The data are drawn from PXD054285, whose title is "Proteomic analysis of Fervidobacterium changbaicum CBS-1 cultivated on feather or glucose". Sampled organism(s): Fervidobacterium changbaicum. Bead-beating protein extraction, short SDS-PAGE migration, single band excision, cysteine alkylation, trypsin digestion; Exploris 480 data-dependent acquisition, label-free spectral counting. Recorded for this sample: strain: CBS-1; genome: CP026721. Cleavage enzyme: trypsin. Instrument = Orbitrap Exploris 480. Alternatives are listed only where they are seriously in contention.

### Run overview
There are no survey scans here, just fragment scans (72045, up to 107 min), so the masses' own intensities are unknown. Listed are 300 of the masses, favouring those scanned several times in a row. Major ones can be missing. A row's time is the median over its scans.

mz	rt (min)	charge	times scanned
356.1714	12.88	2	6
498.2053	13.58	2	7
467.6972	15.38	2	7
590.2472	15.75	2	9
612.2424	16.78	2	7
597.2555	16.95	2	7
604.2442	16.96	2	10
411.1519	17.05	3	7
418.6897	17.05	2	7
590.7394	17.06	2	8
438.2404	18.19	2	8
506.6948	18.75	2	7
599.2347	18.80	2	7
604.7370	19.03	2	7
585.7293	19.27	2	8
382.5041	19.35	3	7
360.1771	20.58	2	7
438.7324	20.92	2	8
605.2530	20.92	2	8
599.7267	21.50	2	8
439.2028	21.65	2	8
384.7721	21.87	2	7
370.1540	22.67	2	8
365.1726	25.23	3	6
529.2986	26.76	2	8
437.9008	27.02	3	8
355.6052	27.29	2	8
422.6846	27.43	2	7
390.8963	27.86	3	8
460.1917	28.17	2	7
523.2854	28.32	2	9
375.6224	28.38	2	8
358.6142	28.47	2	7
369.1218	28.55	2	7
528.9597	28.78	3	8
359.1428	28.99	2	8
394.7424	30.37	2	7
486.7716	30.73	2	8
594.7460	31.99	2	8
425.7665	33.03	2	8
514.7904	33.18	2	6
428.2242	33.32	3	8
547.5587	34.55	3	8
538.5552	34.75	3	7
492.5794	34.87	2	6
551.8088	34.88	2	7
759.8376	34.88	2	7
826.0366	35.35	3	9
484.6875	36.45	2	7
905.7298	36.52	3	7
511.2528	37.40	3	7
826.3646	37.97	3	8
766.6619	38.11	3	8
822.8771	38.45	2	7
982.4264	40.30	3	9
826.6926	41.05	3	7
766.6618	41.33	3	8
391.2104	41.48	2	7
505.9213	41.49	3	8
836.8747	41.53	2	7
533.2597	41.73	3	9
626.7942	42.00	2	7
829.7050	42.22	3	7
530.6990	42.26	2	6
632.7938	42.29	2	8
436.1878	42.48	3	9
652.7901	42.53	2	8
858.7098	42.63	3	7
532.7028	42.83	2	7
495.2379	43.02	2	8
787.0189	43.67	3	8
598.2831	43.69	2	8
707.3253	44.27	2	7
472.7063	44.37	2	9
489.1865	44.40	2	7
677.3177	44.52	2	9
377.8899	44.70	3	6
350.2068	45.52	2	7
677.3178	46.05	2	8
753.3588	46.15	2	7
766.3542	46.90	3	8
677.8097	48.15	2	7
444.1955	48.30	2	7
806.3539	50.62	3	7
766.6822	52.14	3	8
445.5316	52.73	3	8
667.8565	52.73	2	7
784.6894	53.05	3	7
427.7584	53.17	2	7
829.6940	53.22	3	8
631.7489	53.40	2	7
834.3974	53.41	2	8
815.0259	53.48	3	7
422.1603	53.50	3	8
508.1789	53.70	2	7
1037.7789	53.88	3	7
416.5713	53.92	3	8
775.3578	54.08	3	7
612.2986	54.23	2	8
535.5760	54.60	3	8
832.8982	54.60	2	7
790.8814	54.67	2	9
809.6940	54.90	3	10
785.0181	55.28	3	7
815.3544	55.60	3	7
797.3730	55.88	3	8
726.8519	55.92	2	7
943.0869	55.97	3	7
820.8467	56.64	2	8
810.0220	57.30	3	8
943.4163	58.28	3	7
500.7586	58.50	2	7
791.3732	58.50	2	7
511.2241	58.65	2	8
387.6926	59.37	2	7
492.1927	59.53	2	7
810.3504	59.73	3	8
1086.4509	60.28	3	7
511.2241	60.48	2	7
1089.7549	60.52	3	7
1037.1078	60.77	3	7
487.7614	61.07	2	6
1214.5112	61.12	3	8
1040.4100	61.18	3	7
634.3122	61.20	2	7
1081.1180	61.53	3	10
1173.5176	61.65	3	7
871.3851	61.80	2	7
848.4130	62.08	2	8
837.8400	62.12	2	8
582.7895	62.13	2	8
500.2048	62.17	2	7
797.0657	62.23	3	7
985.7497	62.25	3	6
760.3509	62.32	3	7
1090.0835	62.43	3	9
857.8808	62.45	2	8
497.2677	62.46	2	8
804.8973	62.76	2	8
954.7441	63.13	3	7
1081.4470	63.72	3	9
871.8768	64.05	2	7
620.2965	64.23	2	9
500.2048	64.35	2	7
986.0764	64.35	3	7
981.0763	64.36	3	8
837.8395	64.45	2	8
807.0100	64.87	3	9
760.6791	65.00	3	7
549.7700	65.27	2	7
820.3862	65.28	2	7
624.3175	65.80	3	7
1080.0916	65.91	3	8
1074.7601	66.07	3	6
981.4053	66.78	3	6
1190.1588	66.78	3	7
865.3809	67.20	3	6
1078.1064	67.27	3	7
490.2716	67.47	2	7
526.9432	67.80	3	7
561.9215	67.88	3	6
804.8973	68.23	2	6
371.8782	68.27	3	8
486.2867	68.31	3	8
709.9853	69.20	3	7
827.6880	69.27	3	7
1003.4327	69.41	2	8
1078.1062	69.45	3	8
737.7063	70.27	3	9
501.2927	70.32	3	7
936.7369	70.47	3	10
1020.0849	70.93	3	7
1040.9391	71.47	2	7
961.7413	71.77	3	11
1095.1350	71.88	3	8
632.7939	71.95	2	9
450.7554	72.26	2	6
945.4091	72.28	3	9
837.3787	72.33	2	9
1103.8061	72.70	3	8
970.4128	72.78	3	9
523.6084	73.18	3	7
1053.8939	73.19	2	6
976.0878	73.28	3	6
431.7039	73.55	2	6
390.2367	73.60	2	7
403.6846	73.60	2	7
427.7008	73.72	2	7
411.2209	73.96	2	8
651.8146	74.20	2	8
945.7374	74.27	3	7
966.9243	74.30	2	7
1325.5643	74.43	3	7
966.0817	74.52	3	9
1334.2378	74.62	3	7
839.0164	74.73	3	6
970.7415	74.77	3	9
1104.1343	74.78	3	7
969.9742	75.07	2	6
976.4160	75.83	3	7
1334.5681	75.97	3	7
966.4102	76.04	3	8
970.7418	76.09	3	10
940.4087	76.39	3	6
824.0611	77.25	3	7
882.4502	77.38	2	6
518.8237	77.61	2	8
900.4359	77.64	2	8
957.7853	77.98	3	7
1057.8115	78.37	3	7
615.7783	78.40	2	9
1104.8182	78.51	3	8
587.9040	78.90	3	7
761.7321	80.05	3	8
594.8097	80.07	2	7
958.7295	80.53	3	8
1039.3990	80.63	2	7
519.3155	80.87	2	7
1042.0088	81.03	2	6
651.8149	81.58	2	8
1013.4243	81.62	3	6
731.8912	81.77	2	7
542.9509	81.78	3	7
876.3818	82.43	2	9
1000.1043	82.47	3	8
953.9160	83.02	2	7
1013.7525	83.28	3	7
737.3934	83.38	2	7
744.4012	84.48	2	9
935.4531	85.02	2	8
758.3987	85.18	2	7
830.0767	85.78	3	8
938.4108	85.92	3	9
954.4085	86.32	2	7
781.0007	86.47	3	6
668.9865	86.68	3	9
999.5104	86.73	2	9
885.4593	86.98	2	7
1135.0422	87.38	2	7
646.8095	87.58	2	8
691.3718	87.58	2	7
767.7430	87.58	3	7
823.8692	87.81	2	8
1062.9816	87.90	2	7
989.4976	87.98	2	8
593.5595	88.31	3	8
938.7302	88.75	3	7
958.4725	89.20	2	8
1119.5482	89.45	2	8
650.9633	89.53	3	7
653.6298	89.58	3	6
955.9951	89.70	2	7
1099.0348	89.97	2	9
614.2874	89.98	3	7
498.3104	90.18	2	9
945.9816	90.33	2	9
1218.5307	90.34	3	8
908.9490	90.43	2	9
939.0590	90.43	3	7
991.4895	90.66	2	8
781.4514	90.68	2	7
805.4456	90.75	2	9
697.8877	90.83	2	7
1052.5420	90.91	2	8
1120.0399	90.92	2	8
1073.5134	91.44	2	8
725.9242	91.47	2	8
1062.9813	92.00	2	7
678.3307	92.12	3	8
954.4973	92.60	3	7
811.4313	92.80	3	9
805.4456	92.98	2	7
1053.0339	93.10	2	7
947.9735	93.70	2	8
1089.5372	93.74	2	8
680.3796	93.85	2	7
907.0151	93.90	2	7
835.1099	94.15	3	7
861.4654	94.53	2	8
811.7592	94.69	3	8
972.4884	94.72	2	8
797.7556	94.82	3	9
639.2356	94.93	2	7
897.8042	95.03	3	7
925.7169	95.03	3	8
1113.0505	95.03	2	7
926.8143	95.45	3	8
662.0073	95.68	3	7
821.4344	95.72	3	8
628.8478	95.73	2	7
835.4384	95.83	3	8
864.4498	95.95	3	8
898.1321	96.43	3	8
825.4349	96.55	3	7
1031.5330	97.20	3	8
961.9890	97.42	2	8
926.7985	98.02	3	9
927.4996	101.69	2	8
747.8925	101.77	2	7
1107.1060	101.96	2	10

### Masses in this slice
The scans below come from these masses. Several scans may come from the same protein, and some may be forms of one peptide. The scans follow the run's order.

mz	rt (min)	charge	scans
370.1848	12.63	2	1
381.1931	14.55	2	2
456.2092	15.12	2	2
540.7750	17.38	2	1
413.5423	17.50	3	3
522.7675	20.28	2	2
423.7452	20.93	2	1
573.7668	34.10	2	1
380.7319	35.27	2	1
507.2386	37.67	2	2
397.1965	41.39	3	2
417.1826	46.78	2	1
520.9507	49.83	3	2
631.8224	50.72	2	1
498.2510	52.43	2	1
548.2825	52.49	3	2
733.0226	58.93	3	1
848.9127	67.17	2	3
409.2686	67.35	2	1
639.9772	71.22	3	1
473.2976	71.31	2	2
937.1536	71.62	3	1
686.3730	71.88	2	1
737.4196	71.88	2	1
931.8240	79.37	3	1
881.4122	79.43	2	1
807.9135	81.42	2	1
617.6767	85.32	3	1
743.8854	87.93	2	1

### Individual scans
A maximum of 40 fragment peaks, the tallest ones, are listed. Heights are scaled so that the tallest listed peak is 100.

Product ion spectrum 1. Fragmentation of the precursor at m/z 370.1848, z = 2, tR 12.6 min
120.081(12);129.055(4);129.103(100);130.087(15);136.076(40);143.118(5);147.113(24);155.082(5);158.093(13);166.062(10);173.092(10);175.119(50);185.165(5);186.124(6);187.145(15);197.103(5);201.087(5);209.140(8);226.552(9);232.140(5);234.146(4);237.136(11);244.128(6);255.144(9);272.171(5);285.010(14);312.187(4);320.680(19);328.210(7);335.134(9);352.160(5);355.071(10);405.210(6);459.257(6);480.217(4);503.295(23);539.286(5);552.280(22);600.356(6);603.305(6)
Assignments:
147.113: y1
234.146: y2
539.286: y5
201.087: b2
129.103: y1-H2O
130.087: y1-NH3
173.092: a2
244.128: a3
136.076: imm Y
Matches:
* AEAYASK | leaning

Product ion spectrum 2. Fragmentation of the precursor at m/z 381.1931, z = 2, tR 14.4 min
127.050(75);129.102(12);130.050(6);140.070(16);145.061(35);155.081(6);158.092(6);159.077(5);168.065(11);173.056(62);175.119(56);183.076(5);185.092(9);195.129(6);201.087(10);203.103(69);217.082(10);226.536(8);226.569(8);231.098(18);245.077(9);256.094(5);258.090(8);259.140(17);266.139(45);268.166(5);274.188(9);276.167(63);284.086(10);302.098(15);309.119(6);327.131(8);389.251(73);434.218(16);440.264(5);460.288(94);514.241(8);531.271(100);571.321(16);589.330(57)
Assignments:
175.119: y1
276.167: y2
389.251: y3
460.288: y4
589.330: y5
173.056: b2
302.098: b3
158.092: y1-NH3
259.140: y2-NH3
571.321: y5-H2O
284.086: b3-H2O
145.061: a2
183.076: int(EA-H2O)
201.087: int(EA)
217.082: int(DE-CO)
245.077: int(DE)
Matches:
* GDEAITR | confident

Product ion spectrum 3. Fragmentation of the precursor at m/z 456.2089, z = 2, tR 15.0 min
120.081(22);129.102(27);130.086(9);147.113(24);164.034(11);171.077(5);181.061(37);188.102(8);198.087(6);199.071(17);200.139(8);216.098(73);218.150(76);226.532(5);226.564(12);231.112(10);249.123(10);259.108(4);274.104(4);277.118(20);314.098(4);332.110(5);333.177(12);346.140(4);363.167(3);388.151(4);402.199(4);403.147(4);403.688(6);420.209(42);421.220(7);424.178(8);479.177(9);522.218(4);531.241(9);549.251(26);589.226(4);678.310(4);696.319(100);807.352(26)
Assignments:
147.113: y1
218.150: y2
333.177: y3
420.209: y4
549.251: y5
696.319: y6
216.098: b2
363.167: b3
129.102: y1-H2O
130.086: y1-NH3
200.139: y2-H2O
402.199: y4-H2O
531.241: y5-H2O
678.310: y6-H2O
807.352: y7-NH3
403.688: y7-H2O(2+)
198.087: b2-H2O
199.071: b2-NH3
346.140: b3-NH3
188.102: a2
249.123: int(FE-CO)
259.108: int(FE-H2O)
274.104: int(SDA)
277.118: int(FE)
314.098: int(ESD-H2O)
332.110: int(ESD)
403.147: int(ESDA)
479.177: int(FESD)
120.081: imm F
Matches:
* SQFESDAK | confident

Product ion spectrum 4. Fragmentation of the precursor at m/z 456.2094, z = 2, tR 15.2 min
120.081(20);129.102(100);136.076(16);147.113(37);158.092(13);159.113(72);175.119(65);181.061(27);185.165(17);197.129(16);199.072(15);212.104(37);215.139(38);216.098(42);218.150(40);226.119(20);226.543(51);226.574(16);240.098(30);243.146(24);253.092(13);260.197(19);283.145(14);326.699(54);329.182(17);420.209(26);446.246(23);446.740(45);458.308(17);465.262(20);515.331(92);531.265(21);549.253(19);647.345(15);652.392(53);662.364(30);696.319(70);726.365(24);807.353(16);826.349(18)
Same precursor as scan 3 and at about the same time. Recurring here: that scan's b2, y1, y2, y4, y5 and y6.
Assignments:
147.113: y1
218.150: y2
420.209: y4
549.253: y5
696.319: y6
216.098: b2
129.102: y1-H2O
807.353: y7-NH3
199.072: b2-NH3
120.081: imm F
Matches:
* SQFESDAK | confident

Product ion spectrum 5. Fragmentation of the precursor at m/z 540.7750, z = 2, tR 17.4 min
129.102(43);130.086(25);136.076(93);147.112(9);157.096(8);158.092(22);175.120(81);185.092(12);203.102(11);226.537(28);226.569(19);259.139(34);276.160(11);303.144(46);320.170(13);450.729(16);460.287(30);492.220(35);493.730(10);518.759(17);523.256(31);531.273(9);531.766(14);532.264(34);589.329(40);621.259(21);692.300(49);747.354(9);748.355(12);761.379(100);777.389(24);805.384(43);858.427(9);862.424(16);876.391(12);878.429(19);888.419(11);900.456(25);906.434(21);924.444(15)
Against scan 2, this peptide measures about 319.16 Da heavier. The peaks in common include that scan's y1, y4 and y5. Moved by the same mass: that scan's b2 to 492.220 (b4 here), b3 to 621.259 (b5 here).
Assignments:
175.120: y1
460.287: y4
589.329: y5
761.379: y7
320.170: b2
492.220: b4
621.259: b5
692.300: b6
805.384: b7
906.434: b8
158.092: y1-NH3
259.139: y2-NH3
900.456: y8-NH3
450.729: y8-NH3(2+)
303.144: b2-NH3
888.419: b8-H2O
777.389: a7
531.766: precursor-H2O(2+)
532.264: precursor-NH3(2+)
136.076: imm Y
Matches:
* YRGDEAITR | confident

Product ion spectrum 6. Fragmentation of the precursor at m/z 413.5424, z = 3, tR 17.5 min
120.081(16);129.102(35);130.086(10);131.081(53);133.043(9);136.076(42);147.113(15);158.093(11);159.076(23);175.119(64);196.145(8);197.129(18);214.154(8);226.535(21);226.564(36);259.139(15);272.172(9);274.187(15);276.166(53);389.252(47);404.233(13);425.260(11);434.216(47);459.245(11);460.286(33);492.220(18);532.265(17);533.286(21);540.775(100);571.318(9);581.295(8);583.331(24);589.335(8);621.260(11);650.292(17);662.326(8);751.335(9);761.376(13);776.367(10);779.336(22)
Compared with scan 5, this peptide measures about 158.07 Da heavier. The peaks in common include scan 5's y1, y4, y5 and y7. Shifted by that mass: scan 5's b4 to 650.292 (b6 here), b5 to 779.336 (b7 here).
Assignments:
175.119: y1
276.166: y2
389.252: y3
460.286: y4
589.335: y5
761.376: y7
459.245: y8(2+)
540.775: y9(2+)
159.076: b2
650.292: b6
779.336: b7
158.093: y1-NH3
259.139: y2-NH3
571.318: y5-H2O
532.265: y9-NH3(2+)
131.081: a2
751.335: a7
492.220: int(YRGD)
136.076: imm Y
Matches:
* GTYRGDEAITR | confident

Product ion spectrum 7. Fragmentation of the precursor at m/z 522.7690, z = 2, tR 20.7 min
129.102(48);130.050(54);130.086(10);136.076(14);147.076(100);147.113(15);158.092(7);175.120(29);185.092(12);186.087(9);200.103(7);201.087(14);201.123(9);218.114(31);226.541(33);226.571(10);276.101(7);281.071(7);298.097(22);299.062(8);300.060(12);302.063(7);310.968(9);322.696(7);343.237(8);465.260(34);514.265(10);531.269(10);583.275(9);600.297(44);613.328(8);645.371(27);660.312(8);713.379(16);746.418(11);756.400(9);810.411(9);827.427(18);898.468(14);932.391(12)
Assignments:
147.076: y1
218.114: y2
600.297: b5
713.379: b6
827.427: b7
898.468: b8
130.050: y1-NH3
200.103: y2-H2O
201.087: y2-NH3
583.275: b5-NH3
343.237: a3
158.092: int(NA-CO)
186.087: int(NA)
Matches:
* KLENDINAQ | confident

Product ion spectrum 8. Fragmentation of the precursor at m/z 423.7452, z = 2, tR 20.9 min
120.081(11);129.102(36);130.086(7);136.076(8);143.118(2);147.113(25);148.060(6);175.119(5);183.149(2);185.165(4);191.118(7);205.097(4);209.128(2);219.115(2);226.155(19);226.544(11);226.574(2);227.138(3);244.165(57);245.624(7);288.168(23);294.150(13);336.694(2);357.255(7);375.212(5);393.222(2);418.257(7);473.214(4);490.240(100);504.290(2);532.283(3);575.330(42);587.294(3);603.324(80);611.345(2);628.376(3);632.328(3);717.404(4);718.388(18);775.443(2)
Assignments:
147.113: y1
244.165: y2
628.376: y5
775.443: y6
219.115: b2
375.212: b3
490.240: b4
245.624: b4(2+)
603.324: b5
129.102: y1-H2O
130.086: y1-NH3
226.155: y2-H2O
227.138: y2-NH3
611.345: y5-NH3
473.214: b4-NH3
191.118: a2
575.330: a5
532.283: int(FRDI)
120.081: imm F
Matches:
* AFRDIPK | confident

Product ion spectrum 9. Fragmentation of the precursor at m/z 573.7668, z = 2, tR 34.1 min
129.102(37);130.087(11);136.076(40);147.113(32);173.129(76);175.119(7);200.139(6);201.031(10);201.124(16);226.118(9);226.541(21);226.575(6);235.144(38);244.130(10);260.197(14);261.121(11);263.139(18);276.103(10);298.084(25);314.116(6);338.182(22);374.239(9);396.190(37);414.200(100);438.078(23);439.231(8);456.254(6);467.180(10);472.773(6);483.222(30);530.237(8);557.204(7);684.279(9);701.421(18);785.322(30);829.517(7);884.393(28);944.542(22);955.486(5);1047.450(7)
Assignments:
175.119: y1
338.182: y2
684.279: y5
785.322: y6
884.393: y7
1047.450: y8
263.139: b2
235.144: a2
136.076: imm Y
Matches:
* VYVTC(+57.02)ADYR | confident

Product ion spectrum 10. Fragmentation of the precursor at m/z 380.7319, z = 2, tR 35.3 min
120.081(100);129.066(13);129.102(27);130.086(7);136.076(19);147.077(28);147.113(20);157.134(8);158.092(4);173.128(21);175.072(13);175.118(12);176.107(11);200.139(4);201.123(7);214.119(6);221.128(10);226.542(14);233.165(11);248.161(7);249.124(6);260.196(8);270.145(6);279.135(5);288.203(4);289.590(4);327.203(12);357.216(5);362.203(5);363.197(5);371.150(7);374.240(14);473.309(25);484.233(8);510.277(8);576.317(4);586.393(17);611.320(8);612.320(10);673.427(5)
Assignments:
147.113: y1
260.196: y2
374.240: y3
473.309: y4
586.393: y5
673.427: y6
175.072: b2
129.102: y1-H2O
130.086: y1-NH3
357.216: y3-NH3
270.145: b3-H2O
147.077: a2
327.203: int(LVN)
Matches:
* SSLVNLK | confident

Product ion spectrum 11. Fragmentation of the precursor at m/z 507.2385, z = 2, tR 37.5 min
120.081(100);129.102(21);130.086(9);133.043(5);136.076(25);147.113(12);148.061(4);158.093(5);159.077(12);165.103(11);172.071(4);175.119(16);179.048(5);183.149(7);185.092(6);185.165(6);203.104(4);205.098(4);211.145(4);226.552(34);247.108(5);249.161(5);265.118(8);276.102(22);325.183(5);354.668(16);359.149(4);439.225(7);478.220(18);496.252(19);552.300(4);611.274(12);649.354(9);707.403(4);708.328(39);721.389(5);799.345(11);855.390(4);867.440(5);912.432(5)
Assignments:
175.119: y1
439.225: y3
496.252: y4
611.274: y5
708.328: y6
354.668: y6(2+)
855.390: y7
912.432: y8
159.077: b2
158.093: y1-NH3
205.098: int(GF)
247.108: int(TY-H2O)
265.118: int(TY)
120.081: imm F
136.076: imm Y
Matches:
* TGFPDGTYR | confident

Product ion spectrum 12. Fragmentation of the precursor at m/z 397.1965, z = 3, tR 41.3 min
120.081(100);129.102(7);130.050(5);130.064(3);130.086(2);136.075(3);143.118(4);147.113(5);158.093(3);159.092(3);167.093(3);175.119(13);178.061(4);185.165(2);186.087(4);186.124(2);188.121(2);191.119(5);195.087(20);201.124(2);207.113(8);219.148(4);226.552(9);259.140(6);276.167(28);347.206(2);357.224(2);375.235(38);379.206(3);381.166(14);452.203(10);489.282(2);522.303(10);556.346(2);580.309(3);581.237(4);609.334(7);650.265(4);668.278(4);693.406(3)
Assignments:
175.119: y1
276.167: y2
375.235: y3
188.121: y3(2+)
522.303: y4
609.334: y5
195.087: b2
381.166: b3
452.203: b4
668.278: b6
158.093: y1-NH3
259.140: y2-NH3
357.224: y3-H2O
650.265: b6-H2O
167.093: a2
201.124: int(VT)
120.081: imm F
159.092: imm W
Matches:
* GHWAESFVTR | confident

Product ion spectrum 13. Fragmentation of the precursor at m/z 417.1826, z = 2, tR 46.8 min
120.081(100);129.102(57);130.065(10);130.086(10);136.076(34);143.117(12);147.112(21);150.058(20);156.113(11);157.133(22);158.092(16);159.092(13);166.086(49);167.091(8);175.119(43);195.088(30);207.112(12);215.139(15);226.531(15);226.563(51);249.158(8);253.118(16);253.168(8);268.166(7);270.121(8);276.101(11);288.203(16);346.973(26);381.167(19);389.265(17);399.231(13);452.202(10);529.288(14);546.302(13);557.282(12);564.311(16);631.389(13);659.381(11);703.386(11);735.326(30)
Relative to scan 12, this peptide measures about 356.22 Da lighter. Shared peaks include that scan's b2, b3 and b4. Moved by the same mass: scan 12's y4 to 166.086 (y1 here), y5 to 253.118 (y2 here).
Assignments:
166.086: y1
253.118: y2
195.088: b2
381.167: b3
452.202: b4
167.091: a2
120.081: imm F
159.092: imm W
Matches:
* GHWAESF | fairly confident

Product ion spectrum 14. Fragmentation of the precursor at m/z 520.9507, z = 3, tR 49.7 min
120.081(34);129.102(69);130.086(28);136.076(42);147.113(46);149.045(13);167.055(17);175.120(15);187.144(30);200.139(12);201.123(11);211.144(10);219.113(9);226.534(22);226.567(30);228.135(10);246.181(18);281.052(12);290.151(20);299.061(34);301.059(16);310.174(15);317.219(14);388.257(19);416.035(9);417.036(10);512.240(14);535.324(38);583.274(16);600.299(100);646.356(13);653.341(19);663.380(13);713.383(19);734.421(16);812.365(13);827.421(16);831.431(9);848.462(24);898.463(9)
Relative to scan 7, the neutral mass is about 516.31 Da heavier. The peaks in common include scan 7's b5, b6, b7 and b8. Shifted by that mass: scan 7's y1 to 663.380 (y6 here), y2 to 734.421 (y7 here).
Assignments:
147.113: y1
246.181: y2
317.219: y3
388.257: y4
535.324: y5
663.380: y6
734.421: y7
848.462: y8
600.299: b5
713.383: b6
827.421: b7
898.463: b8
129.102: y1-H2O
130.086: y1-NH3
646.356: y6-NH3
831.431: y8-NH3
583.274: b5-NH3
200.139: int(IN-CO)
219.113: int(FA)
228.135: int(IN)
290.151: int(FAA)
120.081: imm F
Matches:
* KLENDINAQFAAVK | confident

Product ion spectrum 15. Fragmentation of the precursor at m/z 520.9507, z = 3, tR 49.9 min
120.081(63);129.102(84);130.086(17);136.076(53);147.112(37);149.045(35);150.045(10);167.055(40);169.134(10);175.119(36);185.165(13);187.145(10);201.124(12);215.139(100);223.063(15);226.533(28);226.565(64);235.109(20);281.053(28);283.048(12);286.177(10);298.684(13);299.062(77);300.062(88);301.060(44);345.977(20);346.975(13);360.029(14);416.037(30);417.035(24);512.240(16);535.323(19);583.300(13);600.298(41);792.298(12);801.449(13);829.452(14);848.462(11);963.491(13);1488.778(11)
The same precursor as scan 14 and at about the same time. Shared peaks include scan 14's b5, y1, y5 and y8.
Assignments:
147.112: y1
535.323: y5
848.462: y8
600.298: b5
129.102: y1-H2O
130.086: y1-NH3
120.081: imm F
Matches:
* KLENDINAQFAAVK | fairly confident

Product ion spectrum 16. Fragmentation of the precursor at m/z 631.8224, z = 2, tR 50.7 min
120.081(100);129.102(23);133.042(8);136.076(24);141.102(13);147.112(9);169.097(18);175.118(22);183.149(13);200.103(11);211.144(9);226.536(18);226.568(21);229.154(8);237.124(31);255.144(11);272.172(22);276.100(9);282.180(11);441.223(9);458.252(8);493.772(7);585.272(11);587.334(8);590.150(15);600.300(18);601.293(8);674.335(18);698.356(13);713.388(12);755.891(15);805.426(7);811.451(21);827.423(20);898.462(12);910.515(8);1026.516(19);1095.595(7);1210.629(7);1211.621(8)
Relative to scan 7, this peptide measures about 218.11 Da heavier. Recurring here: that scan's b5, b6, b7 and b8.
Assignments:
237.124: y2
600.300: b5
713.388: b6
827.423: b7
898.462: b8
1026.516: b9
441.223: b8-NH3(2+)
120.081: imm F
Matches:
* KLENDINAQFA | confident

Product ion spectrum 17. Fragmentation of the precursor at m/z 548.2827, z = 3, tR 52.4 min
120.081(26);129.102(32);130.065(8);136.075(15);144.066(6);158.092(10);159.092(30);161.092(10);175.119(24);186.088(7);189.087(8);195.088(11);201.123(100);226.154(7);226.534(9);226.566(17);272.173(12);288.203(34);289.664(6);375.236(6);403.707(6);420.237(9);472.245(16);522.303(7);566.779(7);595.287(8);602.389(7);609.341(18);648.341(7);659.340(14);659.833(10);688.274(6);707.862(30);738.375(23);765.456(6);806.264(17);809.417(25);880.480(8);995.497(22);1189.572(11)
Against scan 12, this peptide measures about 453.26 Da heavier. The peaks in common include that scan's y1, y3, y4 and y5. Moved by the same mass: scan 12's b2 to 648.341 (b6 here).
Assignments:
175.119: y1
375.236: y3
522.303: y4
609.341: y5
738.375: y6
809.417: y7
995.497: y8
566.779: y9(2+)
1189.572: y10
595.287: y10(2+)
659.340: y11(2+)
707.862: y12(2+)
472.245: y12(3+)
648.341: b6
158.092: y1-NH3
201.123: a2
195.088: int(GH)
226.154: int(PK)
420.237: int(PKGH)
120.081: imm F
159.092: imm W
Matches:
* DIPKGHWAESFVTR | confident

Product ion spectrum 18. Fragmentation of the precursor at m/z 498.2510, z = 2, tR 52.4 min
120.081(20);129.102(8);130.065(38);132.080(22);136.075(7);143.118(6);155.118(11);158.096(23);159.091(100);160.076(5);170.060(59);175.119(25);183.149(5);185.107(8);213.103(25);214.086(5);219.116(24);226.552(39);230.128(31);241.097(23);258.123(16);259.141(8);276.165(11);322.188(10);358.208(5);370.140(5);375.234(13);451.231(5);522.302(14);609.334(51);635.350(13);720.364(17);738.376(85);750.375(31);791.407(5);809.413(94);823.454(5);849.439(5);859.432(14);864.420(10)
Compared with scan 12, the neutral mass is about 194.08 Da lighter. Shared peaks include scan 12's y1, y2, y3, y4 and y5. Shifted by that mass: that scan's b4 to 258.123 (b2 here).
Assignments:
175.119: y1
276.165: y2
375.234: y3
522.302: y4
609.334: y5
738.376: y6
809.413: y7
258.123: b2
259.141: y2-NH3
358.208: y3-NH3
720.364: y6-H2O
791.407: y7-H2O
230.128: a2
120.081: imm F
159.091: imm W
Matches:
* WAESFVTR | confident

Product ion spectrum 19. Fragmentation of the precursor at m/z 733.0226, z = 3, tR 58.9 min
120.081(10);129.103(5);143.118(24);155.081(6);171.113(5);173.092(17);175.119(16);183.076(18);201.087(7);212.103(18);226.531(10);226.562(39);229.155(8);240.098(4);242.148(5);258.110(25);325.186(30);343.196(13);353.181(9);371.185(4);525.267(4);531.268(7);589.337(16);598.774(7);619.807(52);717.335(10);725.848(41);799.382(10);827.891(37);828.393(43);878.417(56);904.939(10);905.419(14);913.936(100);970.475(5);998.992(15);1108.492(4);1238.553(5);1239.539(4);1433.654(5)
Assignments:
175.119: y1
589.337: y5
619.807: y11(2+)
725.848: y13(2+)
799.382: y14(2+)
827.891: y15(2+)
878.417: y16(2+)
913.936: y17(2+)
970.475: y18(2+)
998.992: y19(2+)
201.087: b2
258.110: b3
1433.654: y13-NH3
717.335: y13-NH3(2+)
904.939: y17-H2O(2+)
905.419: y17-NH3(2+)
183.076: b2-H2O
240.098: b3-H2O
353.181: b4-H2O
525.267: b6-H2O
173.092: a2
143.118: int(GI-CO)
171.113: int(GI)
242.148: int(AGI)
343.196: int(GIAT)
120.081: imm F
828.393: y15(2+)+i
Matches:
* EAGIATGFPDGTYRGDEAITR | confident

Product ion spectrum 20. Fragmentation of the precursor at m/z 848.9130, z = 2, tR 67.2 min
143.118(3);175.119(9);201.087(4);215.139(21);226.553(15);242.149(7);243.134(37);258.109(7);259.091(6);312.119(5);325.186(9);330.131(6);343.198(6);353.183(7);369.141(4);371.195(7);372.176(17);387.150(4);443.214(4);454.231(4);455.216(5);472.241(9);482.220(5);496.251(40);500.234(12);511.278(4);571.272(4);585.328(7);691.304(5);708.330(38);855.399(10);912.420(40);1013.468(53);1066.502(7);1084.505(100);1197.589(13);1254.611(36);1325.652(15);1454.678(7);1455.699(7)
Against scan 11, the neutral mass is about 683.35 Da heavier. Shared peaks include scan 11's y1, y4, y6, y7 and y8.
Assignments:
175.119: y1
496.251: y4
708.330: y6
855.399: y7
912.420: y8
1013.468: y9
1084.505: y10
1197.589: y11
1254.611: y12
1325.652: y13
1454.678: y14
243.134: b2
372.176: b3
443.214: b4
500.234: b5
691.304: y6-NH3
1066.502: y10-H2O
482.220: b5-H2O
215.139: a2
472.241: a5
201.087: int(EA)
242.149: int(AGI)
258.109: int(EAG)
259.091: int(EE)
312.119: int(EEA-H2O)
330.131: int(EEA)
343.198: int(GIAT)
371.195: int(EAGI)
387.150: int(EEAG)
Matches:
* LEEAGIATGFPDGTYR | confident

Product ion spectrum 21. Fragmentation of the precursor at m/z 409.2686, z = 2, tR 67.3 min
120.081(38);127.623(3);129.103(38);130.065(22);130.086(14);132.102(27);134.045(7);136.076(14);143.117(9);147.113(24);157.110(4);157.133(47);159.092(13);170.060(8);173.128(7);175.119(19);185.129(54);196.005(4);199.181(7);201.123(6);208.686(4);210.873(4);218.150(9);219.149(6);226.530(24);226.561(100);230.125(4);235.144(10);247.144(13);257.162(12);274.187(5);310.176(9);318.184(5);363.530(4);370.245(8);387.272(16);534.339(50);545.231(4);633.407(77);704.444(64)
Assignments:
175.119: y1
274.187: y2
387.272: y3
534.339: y4
633.407: y5
704.444: y6
185.129: b2
157.110: y1-H2O
257.162: y2-NH3
370.245: y3-NH3
157.133: a2
219.149: int(VF-CO)
247.144: int(VF)
120.081: imm F
Matches:
* IAVFLVR | confident

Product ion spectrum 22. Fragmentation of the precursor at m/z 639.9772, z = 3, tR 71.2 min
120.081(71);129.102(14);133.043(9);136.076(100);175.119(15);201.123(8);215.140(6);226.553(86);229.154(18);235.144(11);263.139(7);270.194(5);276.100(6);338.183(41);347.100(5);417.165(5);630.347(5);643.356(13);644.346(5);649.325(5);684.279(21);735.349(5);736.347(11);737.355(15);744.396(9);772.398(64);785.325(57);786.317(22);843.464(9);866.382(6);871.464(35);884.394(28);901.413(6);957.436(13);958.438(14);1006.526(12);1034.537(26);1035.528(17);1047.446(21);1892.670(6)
Relative to scan 9, the neutral mass is about 771.39 Da heavier. Recurring here: scan 9's y1, y2, y5, y6, y7 and y8. Moved by the same mass: scan 9's b2 to 1034.537 (b8 here).
Assignments:
175.119: y1
338.183: y2
684.279: y5
785.325: y6
884.394: y7
1047.446: y8
270.194: b2
643.356: b5
772.398: b6
871.464: b7
1034.537: b8
866.382: y7-H2O
201.123: int(VT)
235.144: int(VY-CO)
263.139: int(VY)
347.100: int(C(+57.02)AD)
120.081: imm F
133.043: imm C(cam)
136.076: imm Y
Matches:
* RLPFEEVYVTC(+57.02)ADYR | confident

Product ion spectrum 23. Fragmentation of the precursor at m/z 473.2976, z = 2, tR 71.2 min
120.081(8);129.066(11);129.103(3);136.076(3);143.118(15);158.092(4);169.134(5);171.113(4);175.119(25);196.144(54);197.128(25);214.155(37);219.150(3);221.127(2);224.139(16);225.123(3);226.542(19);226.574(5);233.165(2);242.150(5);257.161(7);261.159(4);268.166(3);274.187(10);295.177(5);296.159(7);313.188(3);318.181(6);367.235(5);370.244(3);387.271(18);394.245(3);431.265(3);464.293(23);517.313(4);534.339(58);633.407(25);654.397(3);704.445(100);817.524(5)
Against scan 21, the neutral mass is about 128.06 Da heavier. Recurring here: that scan's y1, y2, y3, y4, y5 and y6. Moved by the same mass: scan 21's b2 to 313.188 (b3 here).
Assignments:
175.119: y1
274.187: y2
387.271: y3
534.339: y4
633.407: y5
704.445: y6
817.524: y7
242.150: b2
313.188: b3
158.092: y1-NH3
257.161: y2-NH3
370.244: y3-NH3
517.313: y4-NH3
224.139: b2-H2O
225.123: b2-NH3
295.177: b3-H2O
296.159: b3-NH3
394.245: b4-H2O
654.397: b6-H2O
214.155: a2
464.293: precursor-H2O(2+)
143.118: int(AV-CO)
171.113: int(AV)
233.165: int(FL-CO)
261.159: int(FL)
318.181: int(AVF)
431.265: int(IAVF)
120.081: imm F
Matches:
* QIAVFLVR | confident

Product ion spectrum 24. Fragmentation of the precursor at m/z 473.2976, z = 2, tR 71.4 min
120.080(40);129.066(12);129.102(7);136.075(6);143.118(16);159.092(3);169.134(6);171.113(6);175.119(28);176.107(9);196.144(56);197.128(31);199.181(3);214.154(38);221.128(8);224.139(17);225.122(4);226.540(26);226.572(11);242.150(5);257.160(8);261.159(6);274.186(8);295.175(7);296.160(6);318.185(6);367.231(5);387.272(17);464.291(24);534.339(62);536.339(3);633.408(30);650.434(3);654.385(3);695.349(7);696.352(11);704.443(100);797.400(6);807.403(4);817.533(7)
Same precursor as scan 23 and at about the same time. Recurring here: scan 23's b2, y1, y2, y3, y4, y5, y6 and y7.
Assignments:
175.119: y1
274.186: y2
387.272: y3
534.339: y4
633.408: y5
704.443: y6
817.533: y7
242.150: b2
257.160: y2-NH3
224.139: b2-H2O
225.122: b2-NH3
295.175: b3-H2O
296.160: b3-NH3
214.154: a2
464.291: precursor-H2O(2+)
143.118: int(AV-CO)
171.113: int(AV)
261.159: int(FL)
120.080: imm F
Matches:
* QIAVFLVR | confident

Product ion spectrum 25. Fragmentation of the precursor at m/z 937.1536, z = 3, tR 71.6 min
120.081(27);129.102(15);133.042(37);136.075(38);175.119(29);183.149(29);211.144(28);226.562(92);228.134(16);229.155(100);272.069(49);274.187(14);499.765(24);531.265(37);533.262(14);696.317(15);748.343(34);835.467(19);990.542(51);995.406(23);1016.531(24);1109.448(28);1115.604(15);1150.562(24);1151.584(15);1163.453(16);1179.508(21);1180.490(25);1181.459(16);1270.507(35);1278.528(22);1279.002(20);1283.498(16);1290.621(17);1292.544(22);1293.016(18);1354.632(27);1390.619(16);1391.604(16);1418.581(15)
Assignments:
990.542: y10
1150.562: y11
1354.632: y13
1016.531: b9
1115.604: b10
129.102: y1-H2O
1290.621: y13-CH4SO
835.467: b8-H2O
499.765: b9-H2O(2+)
133.042: imm C(cam)
136.075: imm Y
Matches:
* GIIKENPTYVQVLGM(+15.99)C(+57.02)PTLATTTSAK | tentative

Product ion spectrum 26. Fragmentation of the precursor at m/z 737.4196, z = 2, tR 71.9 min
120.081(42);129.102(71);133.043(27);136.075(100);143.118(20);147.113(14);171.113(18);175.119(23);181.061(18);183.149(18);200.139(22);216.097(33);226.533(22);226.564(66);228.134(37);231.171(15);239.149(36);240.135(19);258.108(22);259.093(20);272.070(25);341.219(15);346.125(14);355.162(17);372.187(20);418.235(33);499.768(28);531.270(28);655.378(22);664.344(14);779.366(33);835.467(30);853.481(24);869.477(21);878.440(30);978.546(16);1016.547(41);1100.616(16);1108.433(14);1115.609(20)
Assignments:
231.171: y2
171.113: b2
655.378: b6
853.481: b8
1016.547: b9
1115.609: b10
341.219: y3-H2O
835.467: b8-H2O
418.235: b8-H2O(2+)
499.768: b9-H2O(2+)
143.118: a2
372.187: int(KEN)
136.075: imm Y
Matches:
* GIIKENPTYVQVL | confident

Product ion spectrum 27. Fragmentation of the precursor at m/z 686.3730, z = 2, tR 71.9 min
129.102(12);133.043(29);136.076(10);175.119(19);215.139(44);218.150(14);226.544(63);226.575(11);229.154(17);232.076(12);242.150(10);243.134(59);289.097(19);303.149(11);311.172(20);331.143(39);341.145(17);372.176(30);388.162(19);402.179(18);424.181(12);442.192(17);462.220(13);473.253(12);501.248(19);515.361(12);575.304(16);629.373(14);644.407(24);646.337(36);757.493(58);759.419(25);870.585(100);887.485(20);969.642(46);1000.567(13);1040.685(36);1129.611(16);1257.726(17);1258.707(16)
Assignments:
218.150: y2
462.220: y4
575.304: y5
646.337: y6
759.419: y7
887.485: y8
1000.567: y9
1129.611: y10
243.134: b2
372.176: b3
129.102: y1-H2O
215.139: a2
Matches:
* IEELQIALEDAK | confident

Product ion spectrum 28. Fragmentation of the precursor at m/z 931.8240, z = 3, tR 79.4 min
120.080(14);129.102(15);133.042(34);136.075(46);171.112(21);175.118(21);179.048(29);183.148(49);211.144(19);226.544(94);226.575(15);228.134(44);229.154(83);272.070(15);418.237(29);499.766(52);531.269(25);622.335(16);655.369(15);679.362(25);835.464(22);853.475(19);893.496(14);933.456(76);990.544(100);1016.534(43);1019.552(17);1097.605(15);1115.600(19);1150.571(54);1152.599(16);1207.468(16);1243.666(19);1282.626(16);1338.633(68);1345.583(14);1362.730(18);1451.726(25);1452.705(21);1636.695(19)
Compared with scan 26, this peptide measures about 1319.63 Da heavier. The peaks in common include scan 26's b2, b6, b8, b9 and b10.
Assignments:
679.362: y7
893.496: y9
990.544: y10
1150.571: y11
1338.633: y13
1451.726: y14
171.112: b2
655.369: b6
853.475: b8
1016.534: b9
1115.600: b10
1243.666: b11
622.335: b11(2+)
129.102: y1-H2O
835.464: b8-H2O
418.237: b8-H2O(2+)
499.766: b9-H2O(2+)
1097.605: b10-H2O
228.134: int(VQ)
133.042: imm C(cam)
136.075: imm Y
Matches:
* GIIKENPTYVQVLGMC(+57.02)PTLATTTSAK | fairly confident

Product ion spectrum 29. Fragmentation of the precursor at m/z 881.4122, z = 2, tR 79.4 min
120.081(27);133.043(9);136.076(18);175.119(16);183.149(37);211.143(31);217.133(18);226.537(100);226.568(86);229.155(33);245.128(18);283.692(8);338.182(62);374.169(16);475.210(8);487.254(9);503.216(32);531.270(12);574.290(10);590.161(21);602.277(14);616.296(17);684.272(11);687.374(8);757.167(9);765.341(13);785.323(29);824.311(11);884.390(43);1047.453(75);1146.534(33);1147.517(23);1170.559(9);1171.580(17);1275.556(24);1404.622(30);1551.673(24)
Relative to scan 22, this peptide measures about 156.10 Da lighter. Shared peaks include that scan's y1, y2, y5, y6, y7 and y8. Shifted by that mass: that scan's b5 to 487.254 (b4 here), b6 to 616.296 (b5 here).
Assignments:
175.119: y1
338.182: y2
684.272: y5
785.323: y6
884.390: y7
1047.453: y8
1275.556: y10
1551.673: y12
211.143: b2
487.254: b4
616.296: b5
183.149: a2
217.133: int(PF-CO)
245.128: int(PF)
374.169: int(PFE)
503.216: int(PFEE)
602.277: int(PFEEV)
765.341: int(PFEEVY)
120.081: imm F
133.043: imm C(cam)
136.076: imm Y
Matches:
* LPFEEVYVTC(+57.02)ADYR | confident

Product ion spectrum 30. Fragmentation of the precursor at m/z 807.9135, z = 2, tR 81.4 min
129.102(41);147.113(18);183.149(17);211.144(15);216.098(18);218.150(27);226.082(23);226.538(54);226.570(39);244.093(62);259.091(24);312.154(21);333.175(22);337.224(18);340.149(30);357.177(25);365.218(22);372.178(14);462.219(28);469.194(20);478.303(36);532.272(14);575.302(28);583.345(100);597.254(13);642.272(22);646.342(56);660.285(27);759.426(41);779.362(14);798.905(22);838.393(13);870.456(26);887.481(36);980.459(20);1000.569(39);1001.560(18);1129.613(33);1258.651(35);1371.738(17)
Compared with scan 27, this peptide measures about 243.08 Da heavier. Shared peaks include scan 27's y2, y4, y5, y6, y7, y8, y9 and y10.
Assignments:
147.113: y1
218.150: y2
333.175: y3
462.219: y4
575.302: y5
646.342: y6
759.426: y7
887.481: y8
1000.569: y9
1129.613: y10
1258.651: y11
1371.738: y12
244.093: b2
357.177: b3
129.102: y1-H2O
870.456: y8-NH3
226.082: b2-H2O
340.149: b3-NH3
469.194: b4-NH3
597.254: b5-H2O
838.393: b7-H2O
216.098: a2
798.905: precursor-H2O(2+)
259.091: int(EE)
372.178: int(IEE)
Matches:
* QDIEELQIALEDAK | confident

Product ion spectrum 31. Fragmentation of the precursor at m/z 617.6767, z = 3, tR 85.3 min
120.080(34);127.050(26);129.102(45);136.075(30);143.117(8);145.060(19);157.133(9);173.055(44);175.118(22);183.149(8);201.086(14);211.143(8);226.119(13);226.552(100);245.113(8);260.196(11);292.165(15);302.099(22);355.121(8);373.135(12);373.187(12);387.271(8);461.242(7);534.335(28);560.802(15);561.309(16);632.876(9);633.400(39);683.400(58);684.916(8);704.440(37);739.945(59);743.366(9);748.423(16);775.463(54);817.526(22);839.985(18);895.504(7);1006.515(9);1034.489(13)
Compared with scan 23, the neutral mass is about 905.43 Da heavier. Shared peaks include scan 23's y1, y3, y4, y5, y6 and y7.
Assignments:
175.118: y1
387.271: y3
534.335: y4
633.400: y5
704.440: y6
817.526: y7
632.876: y10(2+)
683.400: y11(2+)
739.945: y12(2+)
775.463: y13(2+)
839.985: y14(2+)
173.055: b2
302.099: b3
373.135: b4
743.366: b7
1034.489: b9
355.121: b4-H2O
145.060: a2
201.086: int(EA)
561.309: int(RYQI)
120.080: imm F
136.075: imm Y
Matches:
* GDEAITRYQIAVFLVR | confident

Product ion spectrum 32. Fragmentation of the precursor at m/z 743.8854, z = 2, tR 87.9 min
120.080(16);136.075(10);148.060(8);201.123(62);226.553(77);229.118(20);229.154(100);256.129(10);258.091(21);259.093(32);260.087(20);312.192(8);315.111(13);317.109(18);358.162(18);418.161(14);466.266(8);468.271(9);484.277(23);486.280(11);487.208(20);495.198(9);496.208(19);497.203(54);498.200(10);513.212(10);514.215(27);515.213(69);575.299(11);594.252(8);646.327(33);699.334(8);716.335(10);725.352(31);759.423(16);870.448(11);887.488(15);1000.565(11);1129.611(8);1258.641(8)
Compared with scan 27, this peptide measures about 115.02 Da heavier. Recurring here: scan 27's y5, y7, y8, y9 and y10. Moved by the same mass: scan 27's b2 to 358.162 (b3 here), b3 to 487.208 (b4 here).
Assignments:
575.299: y5
759.423: y7
887.488: y8
1000.565: y9
1129.611: y10
1258.641: y11
229.118: b2
358.162: b3
487.208: b4
870.448: y8-NH3
201.123: a2
484.277: int(ELQI)
Matches:
* DIEELQIALEDAK | confident

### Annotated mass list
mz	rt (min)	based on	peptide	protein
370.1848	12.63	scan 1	AEAYASK (uncertain)	rnfE, if the peptide is right
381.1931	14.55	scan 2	GDEAITR	SLH domain-containing protein (A0AAE5XC89)
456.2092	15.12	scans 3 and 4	SQFESDAK	SLH domain-containing protein (A0AAE5XC89)
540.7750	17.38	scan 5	YRGDEAITR	SLH domain-containing protein (A0AAE5XC89)
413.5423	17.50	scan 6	GTYRGDEAITR	SLH domain-containing protein (A0AAE5XC89)
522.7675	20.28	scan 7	KLENDINAQ	SLH domain-containing protein (A0AAE5XC89)
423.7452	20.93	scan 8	AFRDIPK	SLH domain-containing protein (A0AAE5XC89)
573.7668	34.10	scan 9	VYVTC(+57.02)ADYR	mtnA
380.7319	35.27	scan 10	SSLVNLK	SLH domain-containing protein (A0AAE5XC89)
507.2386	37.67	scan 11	TGFPDGTYR	SLH domain-containing protein (A0AAE5XC89)
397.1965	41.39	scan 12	GHWAESFVTR	SLH domain-containing protein (A0AAE5XC89)
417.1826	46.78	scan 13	GHWAESF	SLH domain-containing protein (A0AAE5XC89)
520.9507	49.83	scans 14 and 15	KLENDINAQFAAVK	SLH domain-containing protein (A0AAE5XC89)
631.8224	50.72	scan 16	KLENDINAQFA	SLH domain-containing protein (A0AAE5XC89)
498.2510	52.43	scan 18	WAESFVTR	SLH domain-containing protein (A0AAE5XC89)
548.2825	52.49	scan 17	DIPKGHWAESFVTR	SLH domain-containing protein (A0AAE5XC89)
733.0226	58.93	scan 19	EAGIATGFPDGTYRGDEAITR	SLH domain-containing protein (A0AAE5XC89)
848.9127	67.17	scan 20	LEEAGIATGFPDGTYR	SLH domain-containing protein (A0AAE5XC89)
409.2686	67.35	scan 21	IAVFLVR	SLH domain-containing protein (A0AAE5XC89)
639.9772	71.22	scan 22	RLPFEEVYVTC(+57.02)ADYR	mtnA
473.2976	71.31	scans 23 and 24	QIAVFLVR	SLH domain-containing protein (A0AAE5XC89)
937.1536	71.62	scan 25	GIIKENPTYVQVLGM(+15.99)C(+57.02)PTLATTTSAK (uncertain)	rnfE, if the peptide is right
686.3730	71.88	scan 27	IEELQIALEDAK	SLH domain-containing protein (A0AAE5XC89)
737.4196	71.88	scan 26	GIIKENPTYVQVL	rnfE
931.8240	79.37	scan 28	GIIKENPTYVQVLGMC(+57.02)PTLATTTSAK	rnfE
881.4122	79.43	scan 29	LPFEEVYVTC(+57.02)ADYR	mtnA
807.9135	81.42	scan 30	QDIEELQIALEDAK	SLH domain-containing protein (A0AAE5XC89)
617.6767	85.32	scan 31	GDEAITRYQIAVFLVR	SLH domain-containing protein (A0AAE5XC89)
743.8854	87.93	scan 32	DIEELQIALEDAK	SLH domain-containing protein (A0AAE5XC89)

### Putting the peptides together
- Scans 2, 3, 4, 5, 6, 7, 8, 10, 11, 12, 13, 14, 15, 16, 17, 18, 19, 20, 21, 23, 24, 27, 30, 31 and 32: 22 peptides of SLH domain-containing protein (CBS1_07150, A0AAE5XC89). These scans cover residues 20-68 and 79-121 of its 448 residues.
- Scans 9, 22 and 29: 3 peptides of Methylthioribose-1-phosphate isomerase (mtnA, A0ABX5QT76). These scans cover residues 29-43 of its 357 residues.
- Scans 26 and 28: 2 peptides of Ion-translocating oxidoreductase complex subunit E (rnfE, A0ABX5QUA7). These scans cover residues 11-36 of its 218 residues. Scans 1 and 25 may belong here too.